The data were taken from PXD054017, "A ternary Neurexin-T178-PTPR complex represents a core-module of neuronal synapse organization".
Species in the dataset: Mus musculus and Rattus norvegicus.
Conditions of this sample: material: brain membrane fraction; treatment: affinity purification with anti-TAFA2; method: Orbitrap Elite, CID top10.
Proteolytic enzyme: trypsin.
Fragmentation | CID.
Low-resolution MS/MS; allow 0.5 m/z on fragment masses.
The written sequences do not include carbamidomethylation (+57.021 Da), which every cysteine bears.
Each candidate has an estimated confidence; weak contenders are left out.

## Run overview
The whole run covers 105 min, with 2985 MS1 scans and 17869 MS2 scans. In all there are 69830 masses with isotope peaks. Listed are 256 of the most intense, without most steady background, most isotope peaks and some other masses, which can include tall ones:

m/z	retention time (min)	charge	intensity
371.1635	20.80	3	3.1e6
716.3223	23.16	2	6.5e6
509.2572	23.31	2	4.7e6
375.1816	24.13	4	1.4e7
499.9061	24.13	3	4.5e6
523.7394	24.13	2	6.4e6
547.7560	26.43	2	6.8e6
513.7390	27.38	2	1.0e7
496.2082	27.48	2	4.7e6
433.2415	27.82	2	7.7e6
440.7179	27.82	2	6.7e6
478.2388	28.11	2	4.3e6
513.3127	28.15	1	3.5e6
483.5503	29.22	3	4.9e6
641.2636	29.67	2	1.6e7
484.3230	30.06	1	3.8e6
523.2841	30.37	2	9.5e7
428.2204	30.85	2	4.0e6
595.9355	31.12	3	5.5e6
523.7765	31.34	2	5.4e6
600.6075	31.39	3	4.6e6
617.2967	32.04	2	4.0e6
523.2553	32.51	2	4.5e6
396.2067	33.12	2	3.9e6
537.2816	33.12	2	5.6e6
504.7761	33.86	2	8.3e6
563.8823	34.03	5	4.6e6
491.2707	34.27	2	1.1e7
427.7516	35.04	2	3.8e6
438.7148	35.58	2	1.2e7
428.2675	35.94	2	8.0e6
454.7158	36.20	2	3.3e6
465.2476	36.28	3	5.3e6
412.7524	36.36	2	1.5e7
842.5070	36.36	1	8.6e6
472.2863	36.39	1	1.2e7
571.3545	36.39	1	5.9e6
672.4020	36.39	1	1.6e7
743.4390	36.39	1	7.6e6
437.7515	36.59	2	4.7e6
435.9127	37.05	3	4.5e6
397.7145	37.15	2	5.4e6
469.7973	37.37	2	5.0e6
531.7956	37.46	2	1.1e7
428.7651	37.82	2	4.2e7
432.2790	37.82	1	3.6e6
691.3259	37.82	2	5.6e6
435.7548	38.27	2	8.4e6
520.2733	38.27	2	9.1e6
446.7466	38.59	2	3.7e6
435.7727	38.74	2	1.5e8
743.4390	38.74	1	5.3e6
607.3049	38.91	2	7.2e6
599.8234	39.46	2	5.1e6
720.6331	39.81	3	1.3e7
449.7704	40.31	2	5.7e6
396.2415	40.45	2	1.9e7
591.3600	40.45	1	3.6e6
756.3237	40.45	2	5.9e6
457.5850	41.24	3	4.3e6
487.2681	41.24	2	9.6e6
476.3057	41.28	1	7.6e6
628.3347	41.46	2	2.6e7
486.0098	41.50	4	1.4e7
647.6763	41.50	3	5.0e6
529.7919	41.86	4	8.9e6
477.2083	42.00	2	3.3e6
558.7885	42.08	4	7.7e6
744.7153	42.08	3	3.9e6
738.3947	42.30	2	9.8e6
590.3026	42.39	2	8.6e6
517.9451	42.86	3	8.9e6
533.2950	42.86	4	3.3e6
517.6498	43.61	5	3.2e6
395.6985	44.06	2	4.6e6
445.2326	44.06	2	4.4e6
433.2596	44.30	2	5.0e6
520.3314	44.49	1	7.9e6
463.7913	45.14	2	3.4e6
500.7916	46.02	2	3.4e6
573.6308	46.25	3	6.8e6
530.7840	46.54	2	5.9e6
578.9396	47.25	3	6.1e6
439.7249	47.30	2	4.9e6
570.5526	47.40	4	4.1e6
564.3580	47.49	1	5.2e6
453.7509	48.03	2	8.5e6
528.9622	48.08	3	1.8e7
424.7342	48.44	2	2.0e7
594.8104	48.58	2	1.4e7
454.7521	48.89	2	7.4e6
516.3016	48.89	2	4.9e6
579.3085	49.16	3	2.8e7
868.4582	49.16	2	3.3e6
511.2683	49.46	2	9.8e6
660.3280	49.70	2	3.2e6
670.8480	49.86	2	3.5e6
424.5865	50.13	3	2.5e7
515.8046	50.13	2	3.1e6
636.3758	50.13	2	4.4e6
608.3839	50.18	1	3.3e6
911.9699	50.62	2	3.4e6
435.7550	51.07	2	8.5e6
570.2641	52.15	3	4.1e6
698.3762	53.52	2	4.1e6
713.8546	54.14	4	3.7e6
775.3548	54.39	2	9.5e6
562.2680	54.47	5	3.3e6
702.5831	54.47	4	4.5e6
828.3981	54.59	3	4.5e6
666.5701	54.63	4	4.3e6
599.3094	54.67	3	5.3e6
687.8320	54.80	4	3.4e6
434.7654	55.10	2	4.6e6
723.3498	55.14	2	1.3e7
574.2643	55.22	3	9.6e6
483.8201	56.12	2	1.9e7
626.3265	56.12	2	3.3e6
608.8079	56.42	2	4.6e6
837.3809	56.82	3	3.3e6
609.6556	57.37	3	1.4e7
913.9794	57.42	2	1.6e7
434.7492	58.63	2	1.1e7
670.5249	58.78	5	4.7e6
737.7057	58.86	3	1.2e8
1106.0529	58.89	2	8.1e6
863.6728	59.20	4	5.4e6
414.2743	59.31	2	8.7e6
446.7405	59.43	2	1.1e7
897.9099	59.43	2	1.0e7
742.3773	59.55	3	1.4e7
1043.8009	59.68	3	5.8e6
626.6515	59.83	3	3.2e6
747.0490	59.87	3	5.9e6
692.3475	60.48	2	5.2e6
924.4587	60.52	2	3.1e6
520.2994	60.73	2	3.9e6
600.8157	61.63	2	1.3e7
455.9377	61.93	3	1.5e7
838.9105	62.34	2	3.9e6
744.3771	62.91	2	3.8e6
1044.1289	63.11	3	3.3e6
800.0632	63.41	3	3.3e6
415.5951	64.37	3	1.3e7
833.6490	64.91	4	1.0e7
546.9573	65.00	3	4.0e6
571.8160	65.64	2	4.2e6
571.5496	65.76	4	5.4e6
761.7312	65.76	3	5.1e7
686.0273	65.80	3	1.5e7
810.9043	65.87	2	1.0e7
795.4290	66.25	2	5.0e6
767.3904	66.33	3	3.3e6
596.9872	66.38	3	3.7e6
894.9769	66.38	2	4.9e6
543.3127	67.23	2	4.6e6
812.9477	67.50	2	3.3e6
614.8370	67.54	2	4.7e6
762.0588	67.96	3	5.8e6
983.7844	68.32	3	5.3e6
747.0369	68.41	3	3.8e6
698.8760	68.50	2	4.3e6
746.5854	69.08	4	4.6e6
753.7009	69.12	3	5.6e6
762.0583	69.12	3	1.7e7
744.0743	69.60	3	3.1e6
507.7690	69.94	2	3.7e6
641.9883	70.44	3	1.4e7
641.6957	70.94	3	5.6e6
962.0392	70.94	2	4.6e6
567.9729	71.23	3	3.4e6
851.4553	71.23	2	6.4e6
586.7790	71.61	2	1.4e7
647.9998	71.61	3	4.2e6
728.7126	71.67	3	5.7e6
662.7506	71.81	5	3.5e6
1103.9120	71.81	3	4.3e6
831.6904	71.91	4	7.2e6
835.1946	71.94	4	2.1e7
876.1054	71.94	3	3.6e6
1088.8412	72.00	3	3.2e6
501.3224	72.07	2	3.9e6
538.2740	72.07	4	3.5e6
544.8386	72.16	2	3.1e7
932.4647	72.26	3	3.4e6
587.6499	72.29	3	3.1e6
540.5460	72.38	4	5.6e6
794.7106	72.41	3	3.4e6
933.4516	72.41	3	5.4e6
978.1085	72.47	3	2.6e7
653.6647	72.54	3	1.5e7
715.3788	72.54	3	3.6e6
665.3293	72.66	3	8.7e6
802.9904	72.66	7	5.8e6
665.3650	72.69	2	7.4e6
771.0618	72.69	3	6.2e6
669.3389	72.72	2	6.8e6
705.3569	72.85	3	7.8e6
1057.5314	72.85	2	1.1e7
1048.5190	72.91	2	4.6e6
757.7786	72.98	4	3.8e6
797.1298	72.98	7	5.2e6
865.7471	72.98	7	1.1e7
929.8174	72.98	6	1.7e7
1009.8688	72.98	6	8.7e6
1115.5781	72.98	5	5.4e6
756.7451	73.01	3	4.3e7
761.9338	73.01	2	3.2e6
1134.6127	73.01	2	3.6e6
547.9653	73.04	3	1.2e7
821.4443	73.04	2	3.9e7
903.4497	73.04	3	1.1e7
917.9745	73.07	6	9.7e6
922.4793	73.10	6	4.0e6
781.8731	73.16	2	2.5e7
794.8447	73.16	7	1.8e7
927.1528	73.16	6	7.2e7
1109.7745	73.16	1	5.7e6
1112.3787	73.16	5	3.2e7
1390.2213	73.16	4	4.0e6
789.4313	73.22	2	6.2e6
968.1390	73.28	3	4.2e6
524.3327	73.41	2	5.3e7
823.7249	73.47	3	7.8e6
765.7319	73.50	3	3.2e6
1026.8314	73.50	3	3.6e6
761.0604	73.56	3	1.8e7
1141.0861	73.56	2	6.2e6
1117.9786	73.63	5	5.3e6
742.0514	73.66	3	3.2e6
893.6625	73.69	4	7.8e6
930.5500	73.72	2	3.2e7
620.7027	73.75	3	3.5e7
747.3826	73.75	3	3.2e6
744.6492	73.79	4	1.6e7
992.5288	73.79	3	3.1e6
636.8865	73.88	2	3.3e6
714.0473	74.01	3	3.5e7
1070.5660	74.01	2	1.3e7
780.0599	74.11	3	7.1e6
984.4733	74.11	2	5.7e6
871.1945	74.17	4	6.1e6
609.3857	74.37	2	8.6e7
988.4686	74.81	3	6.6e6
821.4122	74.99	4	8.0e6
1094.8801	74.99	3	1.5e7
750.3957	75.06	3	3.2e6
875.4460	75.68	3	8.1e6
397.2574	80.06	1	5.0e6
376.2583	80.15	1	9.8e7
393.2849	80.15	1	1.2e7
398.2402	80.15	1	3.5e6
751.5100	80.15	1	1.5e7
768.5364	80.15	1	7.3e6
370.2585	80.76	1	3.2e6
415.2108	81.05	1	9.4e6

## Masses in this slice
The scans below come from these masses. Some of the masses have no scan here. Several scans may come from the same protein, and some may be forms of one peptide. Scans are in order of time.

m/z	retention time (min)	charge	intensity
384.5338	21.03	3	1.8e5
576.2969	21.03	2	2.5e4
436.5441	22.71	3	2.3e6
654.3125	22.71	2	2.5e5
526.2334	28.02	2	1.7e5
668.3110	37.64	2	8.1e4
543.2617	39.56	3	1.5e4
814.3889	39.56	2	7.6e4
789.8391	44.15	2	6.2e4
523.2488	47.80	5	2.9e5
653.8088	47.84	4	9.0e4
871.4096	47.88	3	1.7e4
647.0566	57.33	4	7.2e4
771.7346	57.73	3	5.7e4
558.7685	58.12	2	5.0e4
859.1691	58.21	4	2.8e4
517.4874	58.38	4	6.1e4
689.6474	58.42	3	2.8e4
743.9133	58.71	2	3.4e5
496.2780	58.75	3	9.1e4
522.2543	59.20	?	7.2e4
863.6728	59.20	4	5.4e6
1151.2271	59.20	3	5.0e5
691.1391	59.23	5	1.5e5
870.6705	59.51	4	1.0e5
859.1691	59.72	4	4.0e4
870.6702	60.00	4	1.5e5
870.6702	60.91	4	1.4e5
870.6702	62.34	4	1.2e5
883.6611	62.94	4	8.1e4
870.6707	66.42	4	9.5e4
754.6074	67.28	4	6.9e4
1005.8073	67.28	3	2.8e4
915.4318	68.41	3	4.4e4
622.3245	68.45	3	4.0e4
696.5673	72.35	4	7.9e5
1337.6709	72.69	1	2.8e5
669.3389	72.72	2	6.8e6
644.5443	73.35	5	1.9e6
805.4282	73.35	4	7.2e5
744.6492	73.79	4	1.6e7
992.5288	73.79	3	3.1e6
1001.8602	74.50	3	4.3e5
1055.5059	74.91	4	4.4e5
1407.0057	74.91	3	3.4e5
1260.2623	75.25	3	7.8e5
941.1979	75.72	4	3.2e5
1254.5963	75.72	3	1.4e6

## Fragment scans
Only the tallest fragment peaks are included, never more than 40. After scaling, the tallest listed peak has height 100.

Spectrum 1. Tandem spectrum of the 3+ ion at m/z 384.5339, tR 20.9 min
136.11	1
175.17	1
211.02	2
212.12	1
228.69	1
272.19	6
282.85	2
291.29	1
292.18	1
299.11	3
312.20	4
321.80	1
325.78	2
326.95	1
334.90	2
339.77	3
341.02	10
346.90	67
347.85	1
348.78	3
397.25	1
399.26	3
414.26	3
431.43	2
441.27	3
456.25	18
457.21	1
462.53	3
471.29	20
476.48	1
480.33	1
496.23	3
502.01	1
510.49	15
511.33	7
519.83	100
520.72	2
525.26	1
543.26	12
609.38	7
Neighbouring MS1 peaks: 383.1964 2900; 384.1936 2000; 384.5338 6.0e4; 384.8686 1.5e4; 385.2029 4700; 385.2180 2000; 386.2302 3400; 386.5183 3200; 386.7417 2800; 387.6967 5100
Proposed peptide: IPNANVSGSHR (99%)
Identified fragments: [(272.19, "y5^2+"), (312.20, "y2"), (339.77, "b7-H2O^2+"), (341.02, "y10-H2O^3+"), (346.90, "y10^3+"), (348.78, "b7^2+"), (399.26, "y3"), (414.26, "y8^2+"), (456.25, "y4"), (457.21, "y4 M+1"), (471.29, "y9^2+"), (510.49, "b5 or y10-H2O^2+"), (519.83, "y10^2+"), (543.26, "y5"), (609.38, "b6")]

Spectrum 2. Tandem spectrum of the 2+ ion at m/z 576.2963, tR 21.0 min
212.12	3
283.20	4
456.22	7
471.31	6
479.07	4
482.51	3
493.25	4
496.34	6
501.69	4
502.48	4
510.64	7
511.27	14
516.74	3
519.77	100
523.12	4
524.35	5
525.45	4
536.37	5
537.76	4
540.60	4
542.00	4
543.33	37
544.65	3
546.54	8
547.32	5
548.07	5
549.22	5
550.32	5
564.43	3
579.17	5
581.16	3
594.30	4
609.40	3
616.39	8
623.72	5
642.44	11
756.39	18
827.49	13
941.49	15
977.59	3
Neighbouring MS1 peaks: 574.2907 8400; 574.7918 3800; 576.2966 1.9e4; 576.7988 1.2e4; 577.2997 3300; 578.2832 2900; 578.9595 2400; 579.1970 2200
Same neutral mass as scan 1, at another charge and at about the same time. Recurring here: that scan's b6, y4, y5, y9^2+ and y10^2+.
Proposed peptide: IPNANVSGSHR (99%)
Identified fragments: [(456.22, "y4"), (471.31, "y9^2+"), (493.25, "b5-NH3"), (519.77, "y10^2+"), (543.33, "y5"), (609.40, "b6"), (642.44, "y6"), (756.39, "y7"), (827.49, "y8"), (941.49, "y9"), (977.59, "b10")]

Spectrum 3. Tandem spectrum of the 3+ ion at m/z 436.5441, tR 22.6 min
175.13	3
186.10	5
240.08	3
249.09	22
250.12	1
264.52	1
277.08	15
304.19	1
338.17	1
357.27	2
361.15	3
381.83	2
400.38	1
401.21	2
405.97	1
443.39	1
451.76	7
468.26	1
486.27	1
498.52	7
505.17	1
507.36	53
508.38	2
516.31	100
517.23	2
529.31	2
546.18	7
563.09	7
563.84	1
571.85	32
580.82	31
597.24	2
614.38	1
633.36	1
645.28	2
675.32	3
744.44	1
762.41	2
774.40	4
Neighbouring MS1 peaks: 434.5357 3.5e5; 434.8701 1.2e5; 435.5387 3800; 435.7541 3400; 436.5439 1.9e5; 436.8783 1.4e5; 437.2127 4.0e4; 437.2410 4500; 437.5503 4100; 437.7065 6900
Proposed peptide: FEEKVEQGGER (99%)
Identified fragments: [(175.13, "y1"), (249.09, "a2"), (277.08, "b2"), (361.15, "y3"), (401.21, "y4-NH3"), (451.76, "y8^2+"), (507.36, "y9-H2O^2+"), (516.31, "y9^2+"), (546.18, "y5"), (571.85, "y10-H2O^2+"), (580.82, "y10^2+"), (633.36, "b5"), (675.32, "y6"), (762.41, "b6"), (774.40, "y7")]

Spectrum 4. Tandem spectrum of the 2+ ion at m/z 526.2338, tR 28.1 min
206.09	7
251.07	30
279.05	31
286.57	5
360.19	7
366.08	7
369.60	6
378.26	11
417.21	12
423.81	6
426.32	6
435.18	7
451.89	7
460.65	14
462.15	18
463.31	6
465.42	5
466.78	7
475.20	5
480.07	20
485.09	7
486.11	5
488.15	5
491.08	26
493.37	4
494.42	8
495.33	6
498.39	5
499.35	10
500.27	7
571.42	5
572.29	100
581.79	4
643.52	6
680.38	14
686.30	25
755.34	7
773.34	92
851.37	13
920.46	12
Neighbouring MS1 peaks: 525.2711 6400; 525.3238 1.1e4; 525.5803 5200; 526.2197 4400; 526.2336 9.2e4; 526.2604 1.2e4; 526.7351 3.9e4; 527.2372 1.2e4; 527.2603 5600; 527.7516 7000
Proposed peptide: MFSNPDNAR (99%)
Identified fragments: [(251.07, "a2"), (279.05, "b2"), (286.57, "y5^2+"), (360.19, "y3"), (366.08, "b3"), (378.26, "y7-H2O^2+"), (460.65, "y8^2+"), (462.15, "b4-H2O"), (463.31, "b4-H2O M+1"), (475.20, "y4"), (480.07, "b4"), (572.29, "y5"), (686.30, "y6"), (755.34, "y7-H2O"), (773.34, "y7"), (920.46, "y8")]

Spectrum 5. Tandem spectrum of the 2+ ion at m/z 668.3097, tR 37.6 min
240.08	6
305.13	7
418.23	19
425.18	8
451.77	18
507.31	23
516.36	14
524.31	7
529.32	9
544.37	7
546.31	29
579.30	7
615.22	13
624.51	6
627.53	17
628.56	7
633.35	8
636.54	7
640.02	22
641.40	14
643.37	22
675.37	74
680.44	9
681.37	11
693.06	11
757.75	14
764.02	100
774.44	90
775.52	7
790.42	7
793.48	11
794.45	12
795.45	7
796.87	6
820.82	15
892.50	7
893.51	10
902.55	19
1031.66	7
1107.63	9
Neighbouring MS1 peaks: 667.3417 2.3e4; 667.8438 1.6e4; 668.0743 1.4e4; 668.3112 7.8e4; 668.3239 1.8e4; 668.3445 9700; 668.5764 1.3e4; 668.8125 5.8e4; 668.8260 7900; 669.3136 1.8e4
Against scan 3, this peptide measures about 27.99 Da heavier. The peaks in common include that scan's y5, y6, y7, y8^2+ and y9^2+. Shifted by that mass: scan 3's b2 to 305.13, b6 to 790.42.
Proposed peptide: [Formyl]-FEEKVEQGGER (85%) or another sequence or form (15%)
Identified fragments: [(305.13, "b2"), (418.23, "y4"), (451.77, "y8^2+"), (507.31, "y9-H2O^2+"), (516.36, "y9^2+"), (529.32, "y5-NH3"), (544.37, "b4-H2O"), (546.31, "y5"), (633.35, "a5"), (643.37, "b5-H2O"), (675.37, "y6"), (774.44, "y7"), (775.52, "y7 M+1"), (790.42, "b6"), (902.55, "y8"), (1031.66, "y9")]

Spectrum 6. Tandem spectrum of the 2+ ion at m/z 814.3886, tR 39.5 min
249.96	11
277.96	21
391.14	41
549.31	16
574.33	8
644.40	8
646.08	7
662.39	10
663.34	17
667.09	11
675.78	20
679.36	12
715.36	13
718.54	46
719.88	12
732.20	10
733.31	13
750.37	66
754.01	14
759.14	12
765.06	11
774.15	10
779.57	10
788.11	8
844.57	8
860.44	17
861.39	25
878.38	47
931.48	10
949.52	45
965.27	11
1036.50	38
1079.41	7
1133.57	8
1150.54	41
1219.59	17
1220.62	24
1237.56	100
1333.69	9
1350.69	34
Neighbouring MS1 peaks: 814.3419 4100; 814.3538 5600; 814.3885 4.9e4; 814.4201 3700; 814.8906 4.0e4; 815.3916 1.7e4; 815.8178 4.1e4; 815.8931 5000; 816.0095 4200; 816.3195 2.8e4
Proposed peptide: NYISNSAQSNGTLMK (99%)
Identified fragments: [(277.96, "b2 or y2"), (391.14, "y3 or b3"), (549.31, "y5"), (574.33, "b5-H2O"), (662.39, "b6-NH3"), (663.34, "y6"), (675.78, "y13^2+"), (679.36, "b6"), (733.31, "b7-NH3 or y7-NH3"), (750.37, "y7"), (860.44, "y8-H2O or b8-H2O"), (861.39, "b8-NH3 or y8-NH3"), (878.38, "y8 or b8"), (931.48, "y9-H2O"), (949.52, "y9"), (1036.50, "y10"), (1079.41, "b10"), (1133.57, "y11-NH3"), (1150.54, "y11"), (1219.59, "y12-H2O or b12-H2O"), (1220.62, "y12-NH3 or b12-NH3"), (1237.56, "y12"), (1333.69, "b13-NH3 or y13-NH3"), (1350.69, "y13")]

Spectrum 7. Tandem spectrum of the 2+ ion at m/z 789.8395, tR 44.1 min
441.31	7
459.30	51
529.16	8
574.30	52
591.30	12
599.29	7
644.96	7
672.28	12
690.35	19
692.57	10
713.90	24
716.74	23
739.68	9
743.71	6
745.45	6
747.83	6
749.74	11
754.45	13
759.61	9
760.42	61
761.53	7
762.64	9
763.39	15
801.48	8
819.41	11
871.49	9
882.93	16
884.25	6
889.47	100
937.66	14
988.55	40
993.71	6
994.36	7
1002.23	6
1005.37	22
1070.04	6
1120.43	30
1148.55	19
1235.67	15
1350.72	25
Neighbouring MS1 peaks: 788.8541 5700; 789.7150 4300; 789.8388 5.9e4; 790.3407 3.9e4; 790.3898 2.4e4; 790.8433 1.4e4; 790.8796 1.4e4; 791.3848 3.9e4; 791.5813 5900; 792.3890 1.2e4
Proposed peptide: VEDSCVEWDPTGGK (99%)
Identified fragments: [(441.31, "y5-H2O"), (459.30, "y5"), (574.30, "y6"), (591.30, "b5"), (672.28, "b6-H2O"), (690.35, "b6"), (760.42, "y7"), (761.53, "y7 M+1"), (819.41, "b7"), (871.49, "y8-H2O"), (889.47, "y8"), (988.55, "y9"), (1005.37, "b8"), (1120.43, "b9"), (1148.55, "y10"), (1235.67, "y11"), (1350.72, "y12")]

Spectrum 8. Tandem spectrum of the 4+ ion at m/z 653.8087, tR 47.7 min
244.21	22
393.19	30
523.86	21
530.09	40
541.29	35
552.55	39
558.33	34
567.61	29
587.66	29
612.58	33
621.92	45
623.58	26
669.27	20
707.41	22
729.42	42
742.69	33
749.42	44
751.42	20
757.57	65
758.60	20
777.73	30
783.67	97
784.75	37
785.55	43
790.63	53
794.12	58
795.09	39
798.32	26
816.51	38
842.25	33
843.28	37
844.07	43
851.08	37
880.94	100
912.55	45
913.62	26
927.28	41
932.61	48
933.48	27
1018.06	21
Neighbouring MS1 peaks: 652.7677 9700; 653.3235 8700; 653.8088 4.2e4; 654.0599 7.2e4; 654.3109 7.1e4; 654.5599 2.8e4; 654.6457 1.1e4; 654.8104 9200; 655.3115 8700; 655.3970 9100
Proposed peptide: [Formyl]-HVCDEEEVEGHHTIYIGVHVPK (70%) or another sequence or form (30%)
Identified fragments: [(244.21, "y2"), (523.86, "y14-H2O^3+ or b13-H2O^3+"), (530.09, "b13^3+ or y14^3+"), (567.61, "b14^3+"), (623.58, "y11-H2O^2+"), (669.27, "b5"), (729.42, "y13^2+"), (749.42, "y7"), (757.57, "b19^3+"), (783.67, "y20^3+"), (790.63, "b20^3+"), (794.12, "y14^2+"), (798.32, "b6"), (816.51, "y21^3+"), (843.28, "y15^2+"), (851.08, "b14^2+"), (912.55, "y8"), (913.62, "y8 M+1"), (927.28, "b7"), (932.61, "b15^2+")]

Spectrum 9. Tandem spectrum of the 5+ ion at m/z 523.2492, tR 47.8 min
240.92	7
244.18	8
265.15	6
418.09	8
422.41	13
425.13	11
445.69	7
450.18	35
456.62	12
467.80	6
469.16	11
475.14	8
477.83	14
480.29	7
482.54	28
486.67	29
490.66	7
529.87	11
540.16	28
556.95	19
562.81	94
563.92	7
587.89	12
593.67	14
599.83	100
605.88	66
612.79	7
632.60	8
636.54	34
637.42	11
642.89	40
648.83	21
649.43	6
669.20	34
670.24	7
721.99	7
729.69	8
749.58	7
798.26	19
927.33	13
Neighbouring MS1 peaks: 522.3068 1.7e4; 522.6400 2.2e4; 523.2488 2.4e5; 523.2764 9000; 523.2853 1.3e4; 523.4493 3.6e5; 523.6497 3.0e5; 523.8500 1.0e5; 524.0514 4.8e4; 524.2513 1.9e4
Proposed peptide: [Formyl]-HVCDEEEVEGHHTIYIGVHVPK (85%) or another sequence or form (15%)
Identified fragments: [(244.18, "y2"), (265.15, "b2"), (425.13, "b3"), (467.80, "y12^3+"), (480.29, "y4"), (486.67, "y13^3+"), (529.87, "y14^3+ or b13^3+"), (540.16, "b4"), (562.81, "y15^3+"), (605.88, "y16^3+"), (632.60, "y11^2+"), (636.54, "y6"), (637.42, "y6 M+1"), (648.83, "y17^3+"), (669.20, "b5"), (670.24, "b5 M+1"), (749.58, "y7"), (798.26, "b6"), (927.33, "b7")]

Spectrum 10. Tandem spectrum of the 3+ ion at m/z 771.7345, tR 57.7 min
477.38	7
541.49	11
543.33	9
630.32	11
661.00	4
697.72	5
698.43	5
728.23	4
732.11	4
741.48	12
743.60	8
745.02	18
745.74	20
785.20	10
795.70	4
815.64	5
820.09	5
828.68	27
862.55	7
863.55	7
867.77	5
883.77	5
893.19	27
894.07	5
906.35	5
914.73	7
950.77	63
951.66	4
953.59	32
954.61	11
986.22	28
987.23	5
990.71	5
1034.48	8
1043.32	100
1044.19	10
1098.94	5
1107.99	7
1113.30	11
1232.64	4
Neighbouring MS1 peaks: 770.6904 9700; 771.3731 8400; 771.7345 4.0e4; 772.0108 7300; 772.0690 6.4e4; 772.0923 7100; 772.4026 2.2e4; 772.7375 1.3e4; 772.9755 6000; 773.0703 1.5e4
Proposed peptide: VENADESSSSILKPLISPAAER (99%)
Identified fragments: [(477.38, "y9^2+"), (541.49, "y10^2+"), (543.33, "y5"), (630.32, "y6"), (728.23, "b7-NH3"), (741.48, "y14^2+"), (743.60, "y7"), (785.20, "y15^2+"), (828.68, "y16^2+"), (893.19, "y17^2+"), (950.77, "y18^2+"), (953.59, "y9"), (954.61, "y9 M+1"), (986.22, "y19^2+"), (1043.32, "y20^2+"), (1232.64, "b12")]

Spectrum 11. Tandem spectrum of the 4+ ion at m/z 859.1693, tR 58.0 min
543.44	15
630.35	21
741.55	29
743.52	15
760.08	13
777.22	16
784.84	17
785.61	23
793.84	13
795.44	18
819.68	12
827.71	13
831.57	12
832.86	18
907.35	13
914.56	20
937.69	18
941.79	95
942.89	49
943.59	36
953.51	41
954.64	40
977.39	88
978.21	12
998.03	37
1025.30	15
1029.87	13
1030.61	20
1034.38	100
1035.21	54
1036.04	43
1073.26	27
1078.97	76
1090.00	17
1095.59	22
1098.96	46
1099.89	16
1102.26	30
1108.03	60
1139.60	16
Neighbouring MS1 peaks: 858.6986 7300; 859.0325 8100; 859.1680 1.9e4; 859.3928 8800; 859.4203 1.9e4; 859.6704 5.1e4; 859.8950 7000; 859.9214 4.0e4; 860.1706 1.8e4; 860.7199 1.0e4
Proposed peptide: ISENYSDKSDVENADES[Dehydrated]SSSILKPLISPAAER (30%) or ISENYSDKSDVENADE[Dehydrated]SSSSILKPLISPAAER (15%) or ISENYSDKSDVENAD[Dehydrated]ESSSSILKPLISPAAER (10%) or ISENYSDKSDVENADESS[Dehydrated]SSILKPLISPAAER (10%) or another sequence or form (35%)
Too few site-determining ions to place the modification firmly.
Identified fragments, assuming the first: [(543.44, "y5"), (630.35, "y6"), (741.55, "b13^2+ or y14^2+"), (743.52, "y7"), (819.68, "y16^2+"), (941.79, "y18^2+"), (943.59, "y27^3+"), (953.51, "y9"), (977.39, "y19^2+ or b18^2+"), (1034.38, "y20^2+"), (1078.97, "y30^3+"), (1098.96, "y21^2+"), (1139.60, "b10")]

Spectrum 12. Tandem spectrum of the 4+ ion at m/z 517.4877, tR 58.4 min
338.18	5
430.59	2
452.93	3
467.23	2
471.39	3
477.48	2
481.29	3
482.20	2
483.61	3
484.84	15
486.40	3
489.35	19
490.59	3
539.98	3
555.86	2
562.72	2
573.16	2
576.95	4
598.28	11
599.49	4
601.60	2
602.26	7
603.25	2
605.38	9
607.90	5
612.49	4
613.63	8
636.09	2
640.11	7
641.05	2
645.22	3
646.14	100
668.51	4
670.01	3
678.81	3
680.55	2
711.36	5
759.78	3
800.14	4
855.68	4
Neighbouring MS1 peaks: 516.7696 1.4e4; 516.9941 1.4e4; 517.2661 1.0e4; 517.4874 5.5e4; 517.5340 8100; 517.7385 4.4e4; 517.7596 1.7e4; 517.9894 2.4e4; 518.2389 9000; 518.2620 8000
Proposed peptide: MPEEDNKIDHFIMEYR (99%)
Identified fragments: [(338.18, "y2"), (467.23, "y3"), (484.84, "b12-H2O^3+"), (489.35, "y11^3+ or y7-H2O^2+"), (598.28, "y4"), (602.26, "b5"), (603.25, "b5 M+1"), (605.38, "b10^2+"), (612.49, "y9^2+"), (646.14, "y15^3+"), (678.81, "b11^2+"), (711.36, "y5")]

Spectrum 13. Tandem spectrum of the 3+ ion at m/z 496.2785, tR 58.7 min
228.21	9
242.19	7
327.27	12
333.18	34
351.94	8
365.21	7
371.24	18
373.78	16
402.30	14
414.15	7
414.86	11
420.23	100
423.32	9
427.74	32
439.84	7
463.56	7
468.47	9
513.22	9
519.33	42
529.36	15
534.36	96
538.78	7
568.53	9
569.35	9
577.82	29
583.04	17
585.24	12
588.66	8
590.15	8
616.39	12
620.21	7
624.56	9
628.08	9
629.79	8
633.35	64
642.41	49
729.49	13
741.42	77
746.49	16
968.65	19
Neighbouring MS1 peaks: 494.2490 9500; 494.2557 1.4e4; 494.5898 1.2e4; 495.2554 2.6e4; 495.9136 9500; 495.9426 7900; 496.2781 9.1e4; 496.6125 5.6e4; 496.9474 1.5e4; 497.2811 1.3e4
Proposed peptide: TQDALIVLNVSGTR (99%)
Identified fragments: [(327.27, "b3-H2O"), (333.18, "y3"), (371.24, "b7^2+"), (373.78, "y7^2+"), (402.30, "y4-H2O"), (420.23, "y4"), (423.32, "y8^2+"), (427.74, "b8^2+"), (519.33, "y5"), (529.36, "b5"), (534.36, "b10^2+"), (577.82, "b11^2+"), (616.39, "y6-NH3"), (629.79, "y12^2+"), (633.35, "y6"), (642.41, "b6"), (741.42, "b7"), (746.49, "y7"), (968.65, "b9")]

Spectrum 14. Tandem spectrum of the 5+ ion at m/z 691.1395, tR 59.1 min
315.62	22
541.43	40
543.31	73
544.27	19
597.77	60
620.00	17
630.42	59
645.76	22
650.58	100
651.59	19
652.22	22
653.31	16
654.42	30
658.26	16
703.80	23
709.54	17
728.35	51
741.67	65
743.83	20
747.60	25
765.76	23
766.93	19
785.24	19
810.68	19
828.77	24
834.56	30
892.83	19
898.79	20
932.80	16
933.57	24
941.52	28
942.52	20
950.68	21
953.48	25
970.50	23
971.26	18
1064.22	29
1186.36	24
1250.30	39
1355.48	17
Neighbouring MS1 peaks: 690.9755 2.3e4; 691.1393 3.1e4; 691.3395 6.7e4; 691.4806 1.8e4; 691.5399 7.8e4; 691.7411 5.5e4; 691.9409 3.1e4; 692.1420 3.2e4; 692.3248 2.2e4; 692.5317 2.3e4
Against scan 10, the neutral mass is about 1138.48 Da heavier. Recurring here: scan 10's y5, y6, y9, y10^2+, y15^2+, y16^2+ and y18^2+.
Proposed peptide: ISENYSDKSDVENADESSSSILKPLISPAAER (90%)
Identified fragments: [(315.62, "y6^2+"), (541.43, "y10^2+"), (543.31, "y5"), (544.27, "y5 M+1"), (597.77, "y11^2+"), (620.00, "b11^2+"), (630.42, "y6"), (654.42, "y12^2+"), (741.67, "y14^2+ or b13^2+"), (785.24, "y15^2+"), (828.77, "y16^2+"), (834.56, "b15^2+"), (898.79, "b16^2+"), (933.57, "b17-H2O^2+"), (941.52, "y18-H2O^2+ or b26^3+"), (950.68, "y18^2+"), (953.48, "y9"), (1064.22, "b20-H2O^2+"), (1186.36, "b22^2+"), (1250.30, "b23^2+"), (1355.48, "b25^2+")]

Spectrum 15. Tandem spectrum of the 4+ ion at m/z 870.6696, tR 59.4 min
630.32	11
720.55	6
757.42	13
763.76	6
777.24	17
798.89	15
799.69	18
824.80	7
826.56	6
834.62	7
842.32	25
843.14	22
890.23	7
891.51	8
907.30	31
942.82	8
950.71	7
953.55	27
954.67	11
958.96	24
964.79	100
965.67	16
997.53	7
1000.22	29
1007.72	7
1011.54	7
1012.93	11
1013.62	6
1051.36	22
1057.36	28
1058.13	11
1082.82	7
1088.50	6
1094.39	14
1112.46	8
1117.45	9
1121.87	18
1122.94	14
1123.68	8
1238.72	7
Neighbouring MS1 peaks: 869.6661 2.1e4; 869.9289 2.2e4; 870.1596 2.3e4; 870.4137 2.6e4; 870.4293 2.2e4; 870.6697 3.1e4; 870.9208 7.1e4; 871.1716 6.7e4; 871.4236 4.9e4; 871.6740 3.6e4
Proposed peptide: ISENYSDKSDVENADESS[Formyl]SSILKPLISPAAER (10%) or ISENYSDKSDVENADESSS[Formyl]SILKPLISPAAER (10%) or ISENYSDKSDVENADESSSS[Formyl]ILKPLISPAAER (10%) or another sequence or form (70%)
Too few site-determining ions to place the modification firmly.
Identified fragments, assuming the first: [(630.32, "y6"), (798.89, "y15^2+"), (842.32, "y16^2+"), (907.30, "y17^2+"), (953.55, "y9"), (954.67, "y9 M+1"), (964.79, "y18^2+"), (1000.22, "y19^2+ or b18^2+"), (1012.93, "y28^3+"), (1057.36, "y20^2+"), (1121.87, "y21^2+"), (1238.72, "b11")]

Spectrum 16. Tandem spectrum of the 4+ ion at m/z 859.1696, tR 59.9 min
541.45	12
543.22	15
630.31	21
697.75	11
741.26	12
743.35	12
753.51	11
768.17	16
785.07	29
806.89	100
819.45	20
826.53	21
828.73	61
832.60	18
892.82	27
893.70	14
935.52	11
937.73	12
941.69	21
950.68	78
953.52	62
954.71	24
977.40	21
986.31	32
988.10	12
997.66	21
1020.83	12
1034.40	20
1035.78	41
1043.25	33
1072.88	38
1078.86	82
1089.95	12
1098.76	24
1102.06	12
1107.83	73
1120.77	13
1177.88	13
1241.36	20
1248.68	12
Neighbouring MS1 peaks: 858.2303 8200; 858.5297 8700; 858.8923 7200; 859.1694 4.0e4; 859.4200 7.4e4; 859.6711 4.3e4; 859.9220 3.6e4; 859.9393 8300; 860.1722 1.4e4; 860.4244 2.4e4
Proposed peptide: ISENYSDKSDVE[Dehydrated]NADESSSSILKPLISPAAER (15%) or ISENYSDKSD[Dehydrated]VENADESSSSILKPLISPAAER (15%) or ISENYSDKS[Dehydrated]DVENADESSSSILKPLISPAAER (10%) or ISE[Dehydrated]NYSDKSDVENADESSSSILKPLISPAAER (10%) or another sequence or form (50%)
Too few site-determining ions to place the modification firmly.
Identified fragments, assuming the first: [(541.45, "y10^2+"), (543.22, "y5"), (630.31, "y6"), (743.35, "y7"), (768.17, "b14^2+"), (785.07, "y15^2+"), (828.73, "y16^2+"), (935.52, "y9-H2O or b26^3+"), (950.68, "y18^2+"), (953.52, "y9"), (954.71, "y9 M+1"), (986.31, "y19^2+"), (997.66, "y28^3+"), (1020.83, "b19^2+ or b29^3+"), (1035.78, "y29^3+"), (1043.25, "y20^2+"), (1078.86, "y30^3+"), (1098.76, "y21^2+"), (1107.83, "y31^3+"), (1120.77, "b21^2+"), (1241.36, "b23^2+")]

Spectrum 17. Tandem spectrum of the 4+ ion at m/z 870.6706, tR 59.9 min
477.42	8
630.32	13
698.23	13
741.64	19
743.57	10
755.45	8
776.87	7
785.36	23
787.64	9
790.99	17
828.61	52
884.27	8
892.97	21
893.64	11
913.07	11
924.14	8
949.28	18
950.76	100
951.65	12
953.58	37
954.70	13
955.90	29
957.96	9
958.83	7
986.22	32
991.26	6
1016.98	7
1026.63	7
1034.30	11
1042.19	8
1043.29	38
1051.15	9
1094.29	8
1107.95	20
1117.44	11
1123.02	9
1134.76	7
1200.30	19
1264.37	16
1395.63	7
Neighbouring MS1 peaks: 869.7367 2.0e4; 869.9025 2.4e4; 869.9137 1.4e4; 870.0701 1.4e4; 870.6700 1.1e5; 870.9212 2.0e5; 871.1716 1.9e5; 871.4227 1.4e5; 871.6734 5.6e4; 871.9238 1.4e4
Proposed peptide: no peptide assigned

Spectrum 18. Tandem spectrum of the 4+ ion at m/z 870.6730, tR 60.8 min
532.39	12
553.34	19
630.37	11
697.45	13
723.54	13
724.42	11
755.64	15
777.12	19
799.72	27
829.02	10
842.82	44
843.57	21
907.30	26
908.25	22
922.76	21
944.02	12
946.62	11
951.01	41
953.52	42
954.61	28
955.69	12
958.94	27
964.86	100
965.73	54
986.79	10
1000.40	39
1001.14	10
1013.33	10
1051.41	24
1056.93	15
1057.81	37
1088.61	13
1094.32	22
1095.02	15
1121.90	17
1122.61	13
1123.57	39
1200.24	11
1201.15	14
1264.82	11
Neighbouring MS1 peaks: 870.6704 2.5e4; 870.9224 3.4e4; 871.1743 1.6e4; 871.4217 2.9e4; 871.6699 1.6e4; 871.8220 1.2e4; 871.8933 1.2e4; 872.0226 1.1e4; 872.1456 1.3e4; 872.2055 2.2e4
Proposed peptide: ISENYSDKSDVENADESSS[Formyl]SILKPLISPAAER (15%) or ISENYSDKSDVENADESSSS[Formyl]ILKPLISPAAER (10%) or ISENYSDKSDVENADES[Formyl]SSSILKPLISPAAER (5%) or ISENYSDKSDVENADESS[Formyl]SSILKPLISPAAER (5%) or another sequence or form (65%)
Too few site-determining ions to place the modification firmly.
Identified fragments, assuming the first: [(630.37, "y6"), (755.64, "y14^2+"), (777.12, "b14^2+"), (842.82, "y16^2+"), (951.01, "b26^3+"), (953.52, "y9"), (954.61, "y9 M+1"), (964.86, "y18^2+"), (1000.40, "y19^2+"), (1056.93, "y20^2+"), (1121.90, "y21^2+"), (1200.24, "b22^2+")]

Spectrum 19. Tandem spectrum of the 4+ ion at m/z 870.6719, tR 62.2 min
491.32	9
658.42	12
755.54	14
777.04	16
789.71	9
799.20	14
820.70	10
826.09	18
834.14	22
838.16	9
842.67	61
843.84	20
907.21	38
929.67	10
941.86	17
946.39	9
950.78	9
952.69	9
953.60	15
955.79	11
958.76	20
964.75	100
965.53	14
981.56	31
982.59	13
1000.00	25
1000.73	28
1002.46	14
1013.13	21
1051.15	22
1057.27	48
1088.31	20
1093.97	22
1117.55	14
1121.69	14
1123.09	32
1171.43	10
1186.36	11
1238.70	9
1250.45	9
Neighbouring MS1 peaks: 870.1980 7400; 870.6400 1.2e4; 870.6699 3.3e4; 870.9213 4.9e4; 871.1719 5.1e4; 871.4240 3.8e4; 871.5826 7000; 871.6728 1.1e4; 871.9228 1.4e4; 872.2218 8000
Compared with scan 14, this peptide measures about 28.00 Da heavier. Shared peaks include that scan's b22^2+ and b23^2+. Shifted by that mass, divided by the ion's charge: scan 14's y6 to 658.42, y9 to 981.56, y15^2+ to 799.20, y16^2+ to 842.67, y18^2+ to 964.75.
Proposed peptide: ISENYSDKSDVENADESSSSILKPLIS[Formyl]PAAER (75%) or another sequence or form (25%)
Identified fragments: [(491.32, "y9^2+"), (658.42, "y6"), (755.54, "y14^2+"), (777.04, "b14^2+"), (799.20, "y15^2+"), (842.67, "y16^2+"), (907.21, "y17^2+"), (929.67, "y26^3+"), (958.76, "y27^3+"), (964.75, "y18^2+"), (981.56, "y9"), (982.59, "y9 M+1"), (1000.00, "y19^2+"), (1013.13, "y28^3+"), (1051.15, "y29^3+"), (1057.27, "y20^2+"), (1093.97, "y30^3+"), (1121.69, "y21^2+"), (1123.09, "y31^3+"), (1171.43, "y22^2+"), (1186.36, "b22^2+"), (1238.70, "b11"), (1250.45, "b23^2+")]

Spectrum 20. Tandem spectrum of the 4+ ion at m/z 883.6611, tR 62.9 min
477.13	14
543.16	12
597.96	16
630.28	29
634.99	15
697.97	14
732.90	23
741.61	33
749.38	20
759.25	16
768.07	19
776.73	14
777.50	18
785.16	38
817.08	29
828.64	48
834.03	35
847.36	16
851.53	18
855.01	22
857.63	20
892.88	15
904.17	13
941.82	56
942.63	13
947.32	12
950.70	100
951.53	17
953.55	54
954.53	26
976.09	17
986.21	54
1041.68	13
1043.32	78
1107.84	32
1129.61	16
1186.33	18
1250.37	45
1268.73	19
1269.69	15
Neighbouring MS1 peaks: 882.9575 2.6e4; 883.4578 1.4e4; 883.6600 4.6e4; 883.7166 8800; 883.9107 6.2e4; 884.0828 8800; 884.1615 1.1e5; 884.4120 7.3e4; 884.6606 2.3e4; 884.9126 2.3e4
Proposed peptide: ISENYSDKS[Phospho]DVENADESSSSILKPLISPAAER (30%) or ISENYS[Phospho]DKSDVENADESSSSILKPLISPAAER (25%) or IS[Phospho]ENYSDKSDVENADESSSSILKPLISPAAER (25%) or another sequence or form (20%)
Too few site-determining ions to place the modification firmly.
Identified fragments, assuming the first: [(543.16, "y5"), (597.96, "y11^2+"), (630.28, "y6"), (697.97, "y13^2+"), (741.61, "y14^2+"), (768.07, "b14-H3PO4^2+"), (785.16, "y15^2+"), (817.08, "b14^2+"), (828.64, "y16^2+"), (892.88, "y17^2+ or b24^3+"), (950.70, "y18^2+"), (953.55, "y9"), (954.53, "y9 M+1"), (976.09, "y27^3+"), (986.21, "y19^2+"), (1043.32, "y20^2+"), (1107.84, "y21^2+")]

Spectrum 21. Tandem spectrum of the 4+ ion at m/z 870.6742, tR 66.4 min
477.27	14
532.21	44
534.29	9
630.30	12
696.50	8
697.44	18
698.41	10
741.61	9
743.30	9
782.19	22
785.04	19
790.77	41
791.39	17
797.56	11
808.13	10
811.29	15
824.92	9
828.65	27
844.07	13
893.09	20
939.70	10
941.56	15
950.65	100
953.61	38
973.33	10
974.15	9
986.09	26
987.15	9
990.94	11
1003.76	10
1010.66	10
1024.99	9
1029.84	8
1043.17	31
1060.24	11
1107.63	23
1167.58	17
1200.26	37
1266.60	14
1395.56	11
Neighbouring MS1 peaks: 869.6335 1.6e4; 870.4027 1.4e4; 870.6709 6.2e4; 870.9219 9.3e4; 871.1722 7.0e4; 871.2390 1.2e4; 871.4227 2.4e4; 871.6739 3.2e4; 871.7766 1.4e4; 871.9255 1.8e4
Proposed peptide: [Formyl]-ISENYSDKSDVENADESSSSILKPLISPAAER (20%) or ISENYSDKS[Formyl]DVENADESSSSILKPLISPAAER (5%) or ISENYSDK[Formyl]SDVENADESSSSILKPLISPAAER (5%) or another sequence or form (70%)
Too few site-determining ions to place the modification firmly.
Identified fragments, assuming the first: [(477.27, "y9^2+"), (630.30, "y6"), (741.61, "y14^2+"), (743.30, "y7"), (785.04, "y15^2+"), (790.77, "b14^2+"), (828.65, "y16^2+"), (893.09, "y17^2+"), (941.56, "y18-H2O^2+"), (950.65, "y18^2+"), (953.61, "y9"), (986.09, "y19^2+"), (990.94, "b18-H2O^2+"), (1003.76, "y28^3+"), (1043.17, "y20^2+"), (1107.63, "y21^2+"), (1167.58, "b10"), (1200.26, "b22^2+"), (1266.60, "b11"), (1395.56, "b12")]

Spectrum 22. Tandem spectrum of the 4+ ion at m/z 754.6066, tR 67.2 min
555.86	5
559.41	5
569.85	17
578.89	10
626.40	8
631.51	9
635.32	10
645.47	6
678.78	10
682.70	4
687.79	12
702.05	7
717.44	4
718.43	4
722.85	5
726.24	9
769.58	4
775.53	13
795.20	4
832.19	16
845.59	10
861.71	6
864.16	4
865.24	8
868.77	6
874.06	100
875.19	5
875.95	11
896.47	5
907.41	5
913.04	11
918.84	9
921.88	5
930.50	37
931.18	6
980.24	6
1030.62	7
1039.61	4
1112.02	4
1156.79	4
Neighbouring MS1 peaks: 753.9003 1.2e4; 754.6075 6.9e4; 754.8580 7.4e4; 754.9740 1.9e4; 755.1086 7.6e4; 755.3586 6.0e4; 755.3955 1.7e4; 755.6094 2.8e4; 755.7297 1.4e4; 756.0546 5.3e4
Proposed peptide: DRFTGESYTVLGDTAIENGQHYWEVK (90%)
Identified fragments: [(578.89, "b10^2+"), (635.32, "b11^2+"), (645.47, "y10^2+"), (687.79, "y18^3+"), (845.59, "y14^2+"), (864.16, "b16^2+"), (874.06, "y15^2+"), (930.50, "y16^2+"), (980.24, "y17^2+"), (1030.62, "y18^2+"), (1112.02, "y19^2+")]

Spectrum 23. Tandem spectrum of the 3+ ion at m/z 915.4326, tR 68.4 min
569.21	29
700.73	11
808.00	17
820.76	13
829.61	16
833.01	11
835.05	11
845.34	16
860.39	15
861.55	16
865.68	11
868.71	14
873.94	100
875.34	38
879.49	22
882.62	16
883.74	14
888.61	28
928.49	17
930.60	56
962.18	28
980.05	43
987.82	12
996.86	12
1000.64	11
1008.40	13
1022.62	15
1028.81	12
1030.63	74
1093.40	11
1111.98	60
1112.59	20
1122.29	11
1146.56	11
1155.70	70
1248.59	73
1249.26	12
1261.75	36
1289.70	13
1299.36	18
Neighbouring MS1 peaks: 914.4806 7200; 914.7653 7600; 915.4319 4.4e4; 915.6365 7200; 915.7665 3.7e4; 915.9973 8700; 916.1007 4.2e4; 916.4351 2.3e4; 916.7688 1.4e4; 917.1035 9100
Relative to scan 22, the neutral mass is about 271.12 Da lighter. Recurring here: that scan's y14^2+, y15^2+, y16^2+, y17^2+, y18^2+ and y19^2+.
Proposed peptide: FTGESYTVLGDTAIENGQHYWEVK (90%)
Identified fragments: [(833.01, "y22^3+"), (845.34, "y14^2+"), (861.55, "y6"), (873.94, "y15^2+"), (930.60, "y16^2+"), (980.05, "y17^2+"), (1030.63, "y18^2+"), (1111.98, "y19^2+"), (1155.70, "y20^2+"), (1248.59, "y22^2+"), (1289.70, "y10"), (1299.36, "y23^2+")]

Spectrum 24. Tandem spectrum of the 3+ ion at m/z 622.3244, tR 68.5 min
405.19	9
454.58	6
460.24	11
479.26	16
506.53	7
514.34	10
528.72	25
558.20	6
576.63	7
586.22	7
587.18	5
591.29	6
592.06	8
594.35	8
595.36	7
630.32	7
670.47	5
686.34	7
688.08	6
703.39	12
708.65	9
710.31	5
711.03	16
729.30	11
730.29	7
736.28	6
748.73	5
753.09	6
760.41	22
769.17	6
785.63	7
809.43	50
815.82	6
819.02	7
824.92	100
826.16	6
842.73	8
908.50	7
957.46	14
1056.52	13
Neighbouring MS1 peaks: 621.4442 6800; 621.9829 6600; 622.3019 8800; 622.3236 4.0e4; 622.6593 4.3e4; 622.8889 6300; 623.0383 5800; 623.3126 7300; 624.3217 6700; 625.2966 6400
Proposed peptide: SEEVRPAGMVWYSILK (99%)
Identified fragments: [(460.24, "y4"), (479.26, "b9^2+"), (528.72, "b10^2+"), (703.39, "b12^2+"), (711.03, "y12^2+"), (760.41, "y13^2+"), (809.43, "y6"), (824.92, "y14^2+"), (908.50, "y7"), (957.46, "b9"), (1056.52, "b10")]

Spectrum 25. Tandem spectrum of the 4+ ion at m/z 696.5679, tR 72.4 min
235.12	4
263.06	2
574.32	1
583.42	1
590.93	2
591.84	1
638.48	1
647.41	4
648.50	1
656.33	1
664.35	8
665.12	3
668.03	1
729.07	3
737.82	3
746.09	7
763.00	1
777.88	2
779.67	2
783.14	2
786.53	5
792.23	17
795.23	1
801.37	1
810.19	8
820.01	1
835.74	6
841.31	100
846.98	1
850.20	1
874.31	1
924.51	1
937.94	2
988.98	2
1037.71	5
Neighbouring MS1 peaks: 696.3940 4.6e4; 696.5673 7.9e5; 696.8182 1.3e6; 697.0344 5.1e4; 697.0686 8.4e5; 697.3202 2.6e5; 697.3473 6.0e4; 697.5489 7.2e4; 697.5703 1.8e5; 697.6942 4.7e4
Proposed peptide: DFFYHPETQQYFFDRDPDIFR (99%)
Identified fragments: [(235.12, "a2"), (590.93, "y9^2+"), (664.35, "y10^2+"), (729.07, "b11^2+"), (746.09, "y11^2+"), (792.23, "y18^3+"), (810.19, "y12^2+"), (841.31, "y19^3+")]

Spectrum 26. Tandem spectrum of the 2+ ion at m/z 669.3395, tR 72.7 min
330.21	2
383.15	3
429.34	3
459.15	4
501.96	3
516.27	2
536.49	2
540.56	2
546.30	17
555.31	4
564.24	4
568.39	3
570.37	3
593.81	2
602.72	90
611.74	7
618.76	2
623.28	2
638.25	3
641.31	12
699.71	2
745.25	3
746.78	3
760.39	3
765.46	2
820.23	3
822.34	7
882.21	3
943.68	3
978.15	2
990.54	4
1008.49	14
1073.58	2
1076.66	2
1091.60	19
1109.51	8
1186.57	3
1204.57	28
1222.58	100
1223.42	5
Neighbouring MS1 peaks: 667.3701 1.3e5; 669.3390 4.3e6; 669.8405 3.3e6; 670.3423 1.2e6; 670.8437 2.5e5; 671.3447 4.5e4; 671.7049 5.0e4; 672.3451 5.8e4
Proposed peptide: AGGWSSIYSVTIP (99%)
Identified fragments: [(330.21, "y3"), (429.34, "y4"), (459.15, "b5"), (516.27, "y5"), (546.30, "b6"), (641.31, "b7-H2O"), (822.34, "b8"), (990.54, "b10-H2O"), (1008.49, "b10"), (1091.60, "b11-H2O"), (1109.51, "b11"), (1204.57, "b12-H2O"), (1222.58, "b12"), (1223.42, "b12 M+1")]

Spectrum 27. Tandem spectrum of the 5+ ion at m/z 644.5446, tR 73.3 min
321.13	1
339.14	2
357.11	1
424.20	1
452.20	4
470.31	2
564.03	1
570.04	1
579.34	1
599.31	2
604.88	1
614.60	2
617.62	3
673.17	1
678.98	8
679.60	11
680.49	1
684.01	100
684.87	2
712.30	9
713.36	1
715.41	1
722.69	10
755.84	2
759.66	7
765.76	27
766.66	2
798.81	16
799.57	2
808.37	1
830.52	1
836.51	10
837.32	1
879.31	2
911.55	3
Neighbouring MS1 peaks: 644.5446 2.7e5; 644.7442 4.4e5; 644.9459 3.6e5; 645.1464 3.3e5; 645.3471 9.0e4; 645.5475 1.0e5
Proposed peptide: EASSLPQLVEMIADHQIETGLLKPDLKDK (99%)
Identified fragments: [(617.62, "y16^3+"), (722.69, "y19^3+"), (765.76, "y20^3+"), (798.81, "y21^3+"), (836.51, "y22^3+"), (911.55, "y24^3+")]

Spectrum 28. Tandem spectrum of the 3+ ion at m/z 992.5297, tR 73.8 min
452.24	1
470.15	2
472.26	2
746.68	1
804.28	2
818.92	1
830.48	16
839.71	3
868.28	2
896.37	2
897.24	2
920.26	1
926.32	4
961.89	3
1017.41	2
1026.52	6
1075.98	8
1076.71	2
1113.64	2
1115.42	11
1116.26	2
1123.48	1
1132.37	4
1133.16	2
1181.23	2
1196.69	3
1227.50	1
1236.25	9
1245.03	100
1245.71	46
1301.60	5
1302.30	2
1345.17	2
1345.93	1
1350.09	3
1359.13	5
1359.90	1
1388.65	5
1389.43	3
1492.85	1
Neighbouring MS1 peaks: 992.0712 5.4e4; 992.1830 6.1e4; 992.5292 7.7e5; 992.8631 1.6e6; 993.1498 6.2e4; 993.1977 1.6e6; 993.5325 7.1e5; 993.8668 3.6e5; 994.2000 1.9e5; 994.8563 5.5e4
Proposed peptide: EASSLPQLVEMIADHQIETGLLKPDLK (99%)
Identified fragments: [(470.15, "b5-H2O"), (830.48, "y22^3+ or y15-H2O^2+"), (839.71, "y15^2+"), (961.89, "y17^2+"), (1245.03, "y22^2+"), (1345.17, "y24^2+"), (1359.13, "b25^2+"), (1388.65, "y25^2+")]

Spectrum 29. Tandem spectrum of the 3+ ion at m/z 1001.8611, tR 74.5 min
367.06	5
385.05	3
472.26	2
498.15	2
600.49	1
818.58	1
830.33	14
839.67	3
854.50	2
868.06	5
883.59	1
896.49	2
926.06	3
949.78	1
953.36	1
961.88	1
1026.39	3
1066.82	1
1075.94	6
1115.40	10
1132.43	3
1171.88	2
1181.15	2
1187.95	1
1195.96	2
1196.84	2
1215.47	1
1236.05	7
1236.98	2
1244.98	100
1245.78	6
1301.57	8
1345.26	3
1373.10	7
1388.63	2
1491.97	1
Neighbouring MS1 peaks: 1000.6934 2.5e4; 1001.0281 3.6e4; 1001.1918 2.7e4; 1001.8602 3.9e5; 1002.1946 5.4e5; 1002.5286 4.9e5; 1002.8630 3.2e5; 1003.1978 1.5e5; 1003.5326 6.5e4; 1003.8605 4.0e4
Compared with scan 28, the neutral mass is about 27.99 Da heavier. Recurring here: scan 28's y15^2+ and y22^2+. Moved by the same mass, divided by the ion's charge: scan 28's b25^2+ to 1373.10.
Proposed peptide: [Formyl]-EASSLPQLVEMIADHQIETGLLKPDLK (75%) or EAS[Formyl]SLPQLVEMIADHQIETGLLKPDLK (5%) or EASS[Formyl]LPQLVEMIADHQIETGLLKPDLK (5%) or another sequence or form (15%)
Too few site-determining ions to place the modification firmly.
Identified fragments, assuming the first: [(385.05, "b4-H2O"), (472.26, "y4"), (830.33, "y22^3+ or y15-H2O^2+"), (839.67, "y15^2+"), (868.06, "y23^3+"), (896.49, "y16^2+"), (926.06, "y25^3+"), (1026.39, "y18^2+"), (1075.94, "y19^2+"), (1132.43, "y20^2+"), (1244.98, "y22^2+"), (1301.57, "y23^2+"), (1373.10, "b25^2+")]

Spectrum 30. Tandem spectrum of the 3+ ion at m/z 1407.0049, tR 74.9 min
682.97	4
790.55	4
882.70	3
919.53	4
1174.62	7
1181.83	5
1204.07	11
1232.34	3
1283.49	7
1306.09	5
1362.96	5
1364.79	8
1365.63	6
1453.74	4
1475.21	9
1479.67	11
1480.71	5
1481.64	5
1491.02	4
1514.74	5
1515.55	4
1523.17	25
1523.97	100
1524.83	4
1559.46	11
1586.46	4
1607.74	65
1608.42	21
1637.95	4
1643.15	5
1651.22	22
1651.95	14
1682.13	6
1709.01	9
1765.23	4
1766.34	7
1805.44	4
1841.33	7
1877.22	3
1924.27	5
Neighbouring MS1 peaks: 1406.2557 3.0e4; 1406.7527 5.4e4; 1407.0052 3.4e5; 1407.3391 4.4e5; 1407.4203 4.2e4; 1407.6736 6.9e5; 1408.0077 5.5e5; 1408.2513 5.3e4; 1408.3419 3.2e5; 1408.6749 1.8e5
Proposed peptide: FILGEEDDSPAPPQLFTELDELLAVDGQEMEWKETAR (90%)
Identified fragments: [(682.97, "y11^2+"), (790.55, "y6"), (1174.62, "b11"), (1181.83, "y20^2+"), (1232.34, "y21^2+"), (1306.09, "y22^2+"), (1364.79, "y11"), (1365.63, "y11 M+1"), (1475.21, "y25^2+"), (1479.67, "y12"), (1480.71, "y12 M+1"), (1523.17, "y26^2+"), (1607.74, "y28^2+"), (1651.22, "y29^2+ or b30^2+")]

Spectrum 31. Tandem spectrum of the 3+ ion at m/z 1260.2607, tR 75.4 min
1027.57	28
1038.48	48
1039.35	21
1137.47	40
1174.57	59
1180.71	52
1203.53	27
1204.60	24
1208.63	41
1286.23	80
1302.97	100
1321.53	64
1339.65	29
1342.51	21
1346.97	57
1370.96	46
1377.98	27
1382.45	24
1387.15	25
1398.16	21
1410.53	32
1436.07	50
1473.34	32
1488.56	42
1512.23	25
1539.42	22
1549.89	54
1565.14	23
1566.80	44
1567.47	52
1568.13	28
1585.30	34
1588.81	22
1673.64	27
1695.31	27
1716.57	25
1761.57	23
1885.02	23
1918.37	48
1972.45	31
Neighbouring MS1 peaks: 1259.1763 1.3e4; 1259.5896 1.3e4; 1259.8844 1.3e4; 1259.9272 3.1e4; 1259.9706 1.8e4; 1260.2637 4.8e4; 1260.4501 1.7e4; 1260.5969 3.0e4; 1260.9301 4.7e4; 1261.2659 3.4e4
Proposed peptide: FILGEEDDSPAPPQLFTELDELLAVDGQEM[Oxidation]EWK via the M+1 peak (50%) or FILGEEDDSPAPPQ[Deamidated]LFTELDELLAVDGQEM[Oxidation]EWK (5%) or another sequence or form (45%)
A deamidated peptide is hard to tell from a heavier isotope of the unmodified one.
Identified fragments, assuming the first: [(1038.48, "y8"), (1039.35, "y8 M+1"), (1137.47, "y9"), (1174.57, "b11"), (1208.63, "y10"), (1302.97, "y22^2+"), (1321.53, "y11 or b24^2+"), (1370.96, "b25^2+"), (1377.98, "y24-H2O^2+"), (1387.15, "y24^2+"), (1512.23, "b28-H2O^2+ or b28-NH3^2+"), (1585.30, "b29^2+")]

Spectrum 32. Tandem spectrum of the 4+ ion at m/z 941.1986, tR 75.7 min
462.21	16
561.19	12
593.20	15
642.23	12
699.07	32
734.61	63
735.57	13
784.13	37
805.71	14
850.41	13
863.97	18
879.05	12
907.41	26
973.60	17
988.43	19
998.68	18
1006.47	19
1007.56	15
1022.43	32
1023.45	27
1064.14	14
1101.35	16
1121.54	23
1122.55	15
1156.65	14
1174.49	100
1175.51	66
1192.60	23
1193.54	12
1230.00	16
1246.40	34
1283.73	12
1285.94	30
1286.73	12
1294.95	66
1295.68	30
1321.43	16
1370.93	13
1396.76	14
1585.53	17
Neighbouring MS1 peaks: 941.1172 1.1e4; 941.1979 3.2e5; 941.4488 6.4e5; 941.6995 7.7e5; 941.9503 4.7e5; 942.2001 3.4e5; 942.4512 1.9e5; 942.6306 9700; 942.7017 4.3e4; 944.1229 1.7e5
Relative to scan 30, this peptide measures about 457.23 Da lighter. Recurring here: scan 30's b11. Moved by the same mass, divided by the ion's charge: that scan's y11 to 907.41 (y7 here), y12 to 1022.43 (y8 here), y25^2+ to 1246.40 (y21^2+ here), y26^2+ to 1294.95 (y22^2+ here).
Proposed peptide: FILGEEDDSPAPPQLFTELDELLAVDGQEMEWK (90%)
Identified fragments: [(462.21, "y3"), (561.19, "y9^2+"), (593.20, "y4"), (850.41, "y6"), (879.05, "b16^2+"), (907.41, "y7"), (988.43, "b9-H2O"), (1006.47, "b9"), (1007.56, "b9 M+1"), (1022.43, "y8"), (1121.54, "y9"), (1122.55, "y9 M+1"), (1174.49, "b11"), (1175.51, "b11 M+1"), (1192.60, "y10"), (1193.54, "y10 M+1"), (1246.40, "y21^2+"), (1285.94, "b23^2+"), (1294.95, "y22^2+"), (1321.43, "b24^2+ or y23-H2O^2+"), (1370.93, "b25^2+"), (1585.53, "b29^2+")]

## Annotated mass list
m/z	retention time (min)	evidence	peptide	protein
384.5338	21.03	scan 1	IPNANVSGSHR	Kcnd2
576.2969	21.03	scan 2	IPNANVSGSHR	Kcnd2
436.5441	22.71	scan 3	FEEKVEQGGER	Slc4a4
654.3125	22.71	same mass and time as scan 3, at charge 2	FEEKVEQGGER	Slc4a4
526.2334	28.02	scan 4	MFSNPDNAR	a variant or close relative of Slc4a4
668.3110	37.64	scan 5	[Formyl]-FEEKVEQGGER	Slc4a4
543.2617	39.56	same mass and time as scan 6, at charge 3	NYISNSAQSNGTLMK	Nrxn3
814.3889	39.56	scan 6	NYISNSAQSNGTLMK	Nrxn3
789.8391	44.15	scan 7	VEDSCVEWDPTGGK	Fsd1l
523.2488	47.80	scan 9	[Formyl]-HVCDEEEVEGHHTIYIGVHVPK	Slc4a4
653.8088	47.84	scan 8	[Formyl]-HVCDEEEVEGHHTIYIGVHVPK (uncertain)	Slc4a4, if the peptide is right
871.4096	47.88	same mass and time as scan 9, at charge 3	[Formyl]-HVCDEEEVEGHHTIYIGVHVPK	Slc4a4
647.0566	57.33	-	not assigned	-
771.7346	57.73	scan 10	VENADESSSSILKPLISPAAER	Slc4a4
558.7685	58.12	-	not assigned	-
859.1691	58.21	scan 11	ISENYSDKSDVENADES[Dehydrated]SSSILKPLISPAAER (only a guess)	Slc4a4, if the peptide is right
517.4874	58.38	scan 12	MPEEDNKIDHFIMEYR	Fsd1l
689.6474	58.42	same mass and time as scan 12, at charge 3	MPEEDNKIDHFIMEYR	Fsd1l
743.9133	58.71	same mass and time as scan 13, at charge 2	TQDALIVLNVSGTR	Kcnd2
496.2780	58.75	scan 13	TQDALIVLNVSGTR	Kcnd2
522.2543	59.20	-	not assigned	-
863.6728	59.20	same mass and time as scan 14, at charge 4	ISENYSDKSDVENADESSSSILKPLISPAAER	Slc4a4
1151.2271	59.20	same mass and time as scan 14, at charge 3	ISENYSDKSDVENADESSSSILKPLISPAAER	Slc4a4
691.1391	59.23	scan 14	ISENYSDKSDVENADESSSSILKPLISPAAER	Slc4a4
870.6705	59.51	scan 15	ISENYSDKSDVENADESS[Formyl]SSILKPLISPAAER (only a guess)	Slc4a4, if the peptide is right
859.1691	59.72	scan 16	ISENYSDKSDVE[Dehydrated]NADESSSSILKPLISPAAER (only a guess)	Slc4a4, if the peptide is right
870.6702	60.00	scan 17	not assigned	-
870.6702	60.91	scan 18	ISENYSDKSDVENADESSS[Formyl]SILKPLISPAAER (only a guess)	Slc4a4, if the peptide is right
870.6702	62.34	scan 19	ISENYSDKSDVENADESSSSILKPLIS[Formyl]PAAER (uncertain)	Slc4a4, if the peptide is right
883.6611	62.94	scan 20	ISENYSDKS[Phospho]DVENADESSSSILKPLISPAAER (only a guess)	Slc4a4, if the peptide is right
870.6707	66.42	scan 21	[Formyl]-ISENYSDKSDVENADESSSSILKPLISPAAER (only a guess)	Slc4a4, if the peptide is right
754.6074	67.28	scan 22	DRFTGESYTVLGDTAIENGQHYWEVK	Fsd1l
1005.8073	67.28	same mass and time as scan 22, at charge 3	DRFTGESYTVLGDTAIENGQHYWEVK	Fsd1l
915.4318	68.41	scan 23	FTGESYTVLGDTAIENGQHYWEVK	Fsd1l
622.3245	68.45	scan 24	SEEVRPAGMVWYSILK	Astn2
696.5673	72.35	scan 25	DFFYHPETQQYFFDRDPDIFR	Kcnd2
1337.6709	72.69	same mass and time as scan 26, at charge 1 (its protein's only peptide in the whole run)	AGGWSSIYSVTIP	Septin8 (rests on one peptide)
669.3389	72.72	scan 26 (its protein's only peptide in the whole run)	AGGWSSIYSVTIP	Septin8 (rests on one peptide)
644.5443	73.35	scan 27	EASSLPQLVEMIADHQIETGLLKPDLKDK	Slc4a4
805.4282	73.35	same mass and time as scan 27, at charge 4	EASSLPQLVEMIADHQIETGLLKPDLKDK	Slc4a4
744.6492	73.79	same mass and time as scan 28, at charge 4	EASSLPQLVEMIADHQIETGLLKPDLK	Slc4a4
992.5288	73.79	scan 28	EASSLPQLVEMIADHQIETGLLKPDLK	Slc4a4
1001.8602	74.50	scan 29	[Formyl]-EASSLPQLVEMIADHQIETGLLKPDLK (site uncertain)	Slc4a4
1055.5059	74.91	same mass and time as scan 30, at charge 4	FILGEEDDSPAPPQLFTELDELLAVDGQEMEWKETAR	Slc4a4
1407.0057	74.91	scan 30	FILGEEDDSPAPPQLFTELDELLAVDGQEMEWKETAR	Slc4a4
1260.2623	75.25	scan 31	FILGEEDDSPAPPQLFTELDELLAVDGQEM[Oxidation]EWK via the M+1 peak (uncertain)	Slc4a4, if the peptide is right
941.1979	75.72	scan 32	FILGEEDDSPAPPQLFTELDELLAVDGQEMEWK	Slc4a4
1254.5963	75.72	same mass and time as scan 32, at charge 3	FILGEEDDSPAPPQLFTELDELLAVDGQEMEWK	Slc4a4

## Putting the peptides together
- Scans 1, 2, 13 and 25: 3 peptides of A-type voltage-gated potassium channel KCND2 (Kcnd2, Q9Z0V2). These scans cover residues 38-51, 73-93 and 540-550 of its 630 residues.
- Scans 3, 4, 5, 9, 10, 14, 27, 28, 29, 30 and 32: 9 peptides of Electrogenic sodium bicarbonate cotransporter 1 (Slc4a4, O88343) or of its close relatives. Scans 8, 11, 15, 16, 18, 19, 20, 21 and 31 may belong here too.
- Scans 7, 12, 22 and 23: 4 peptides of FSD1-like protein (Fsd1l, Q8BYN5). These scans cover residues 188-203, 283-296 and 343-368 of its 507 residues.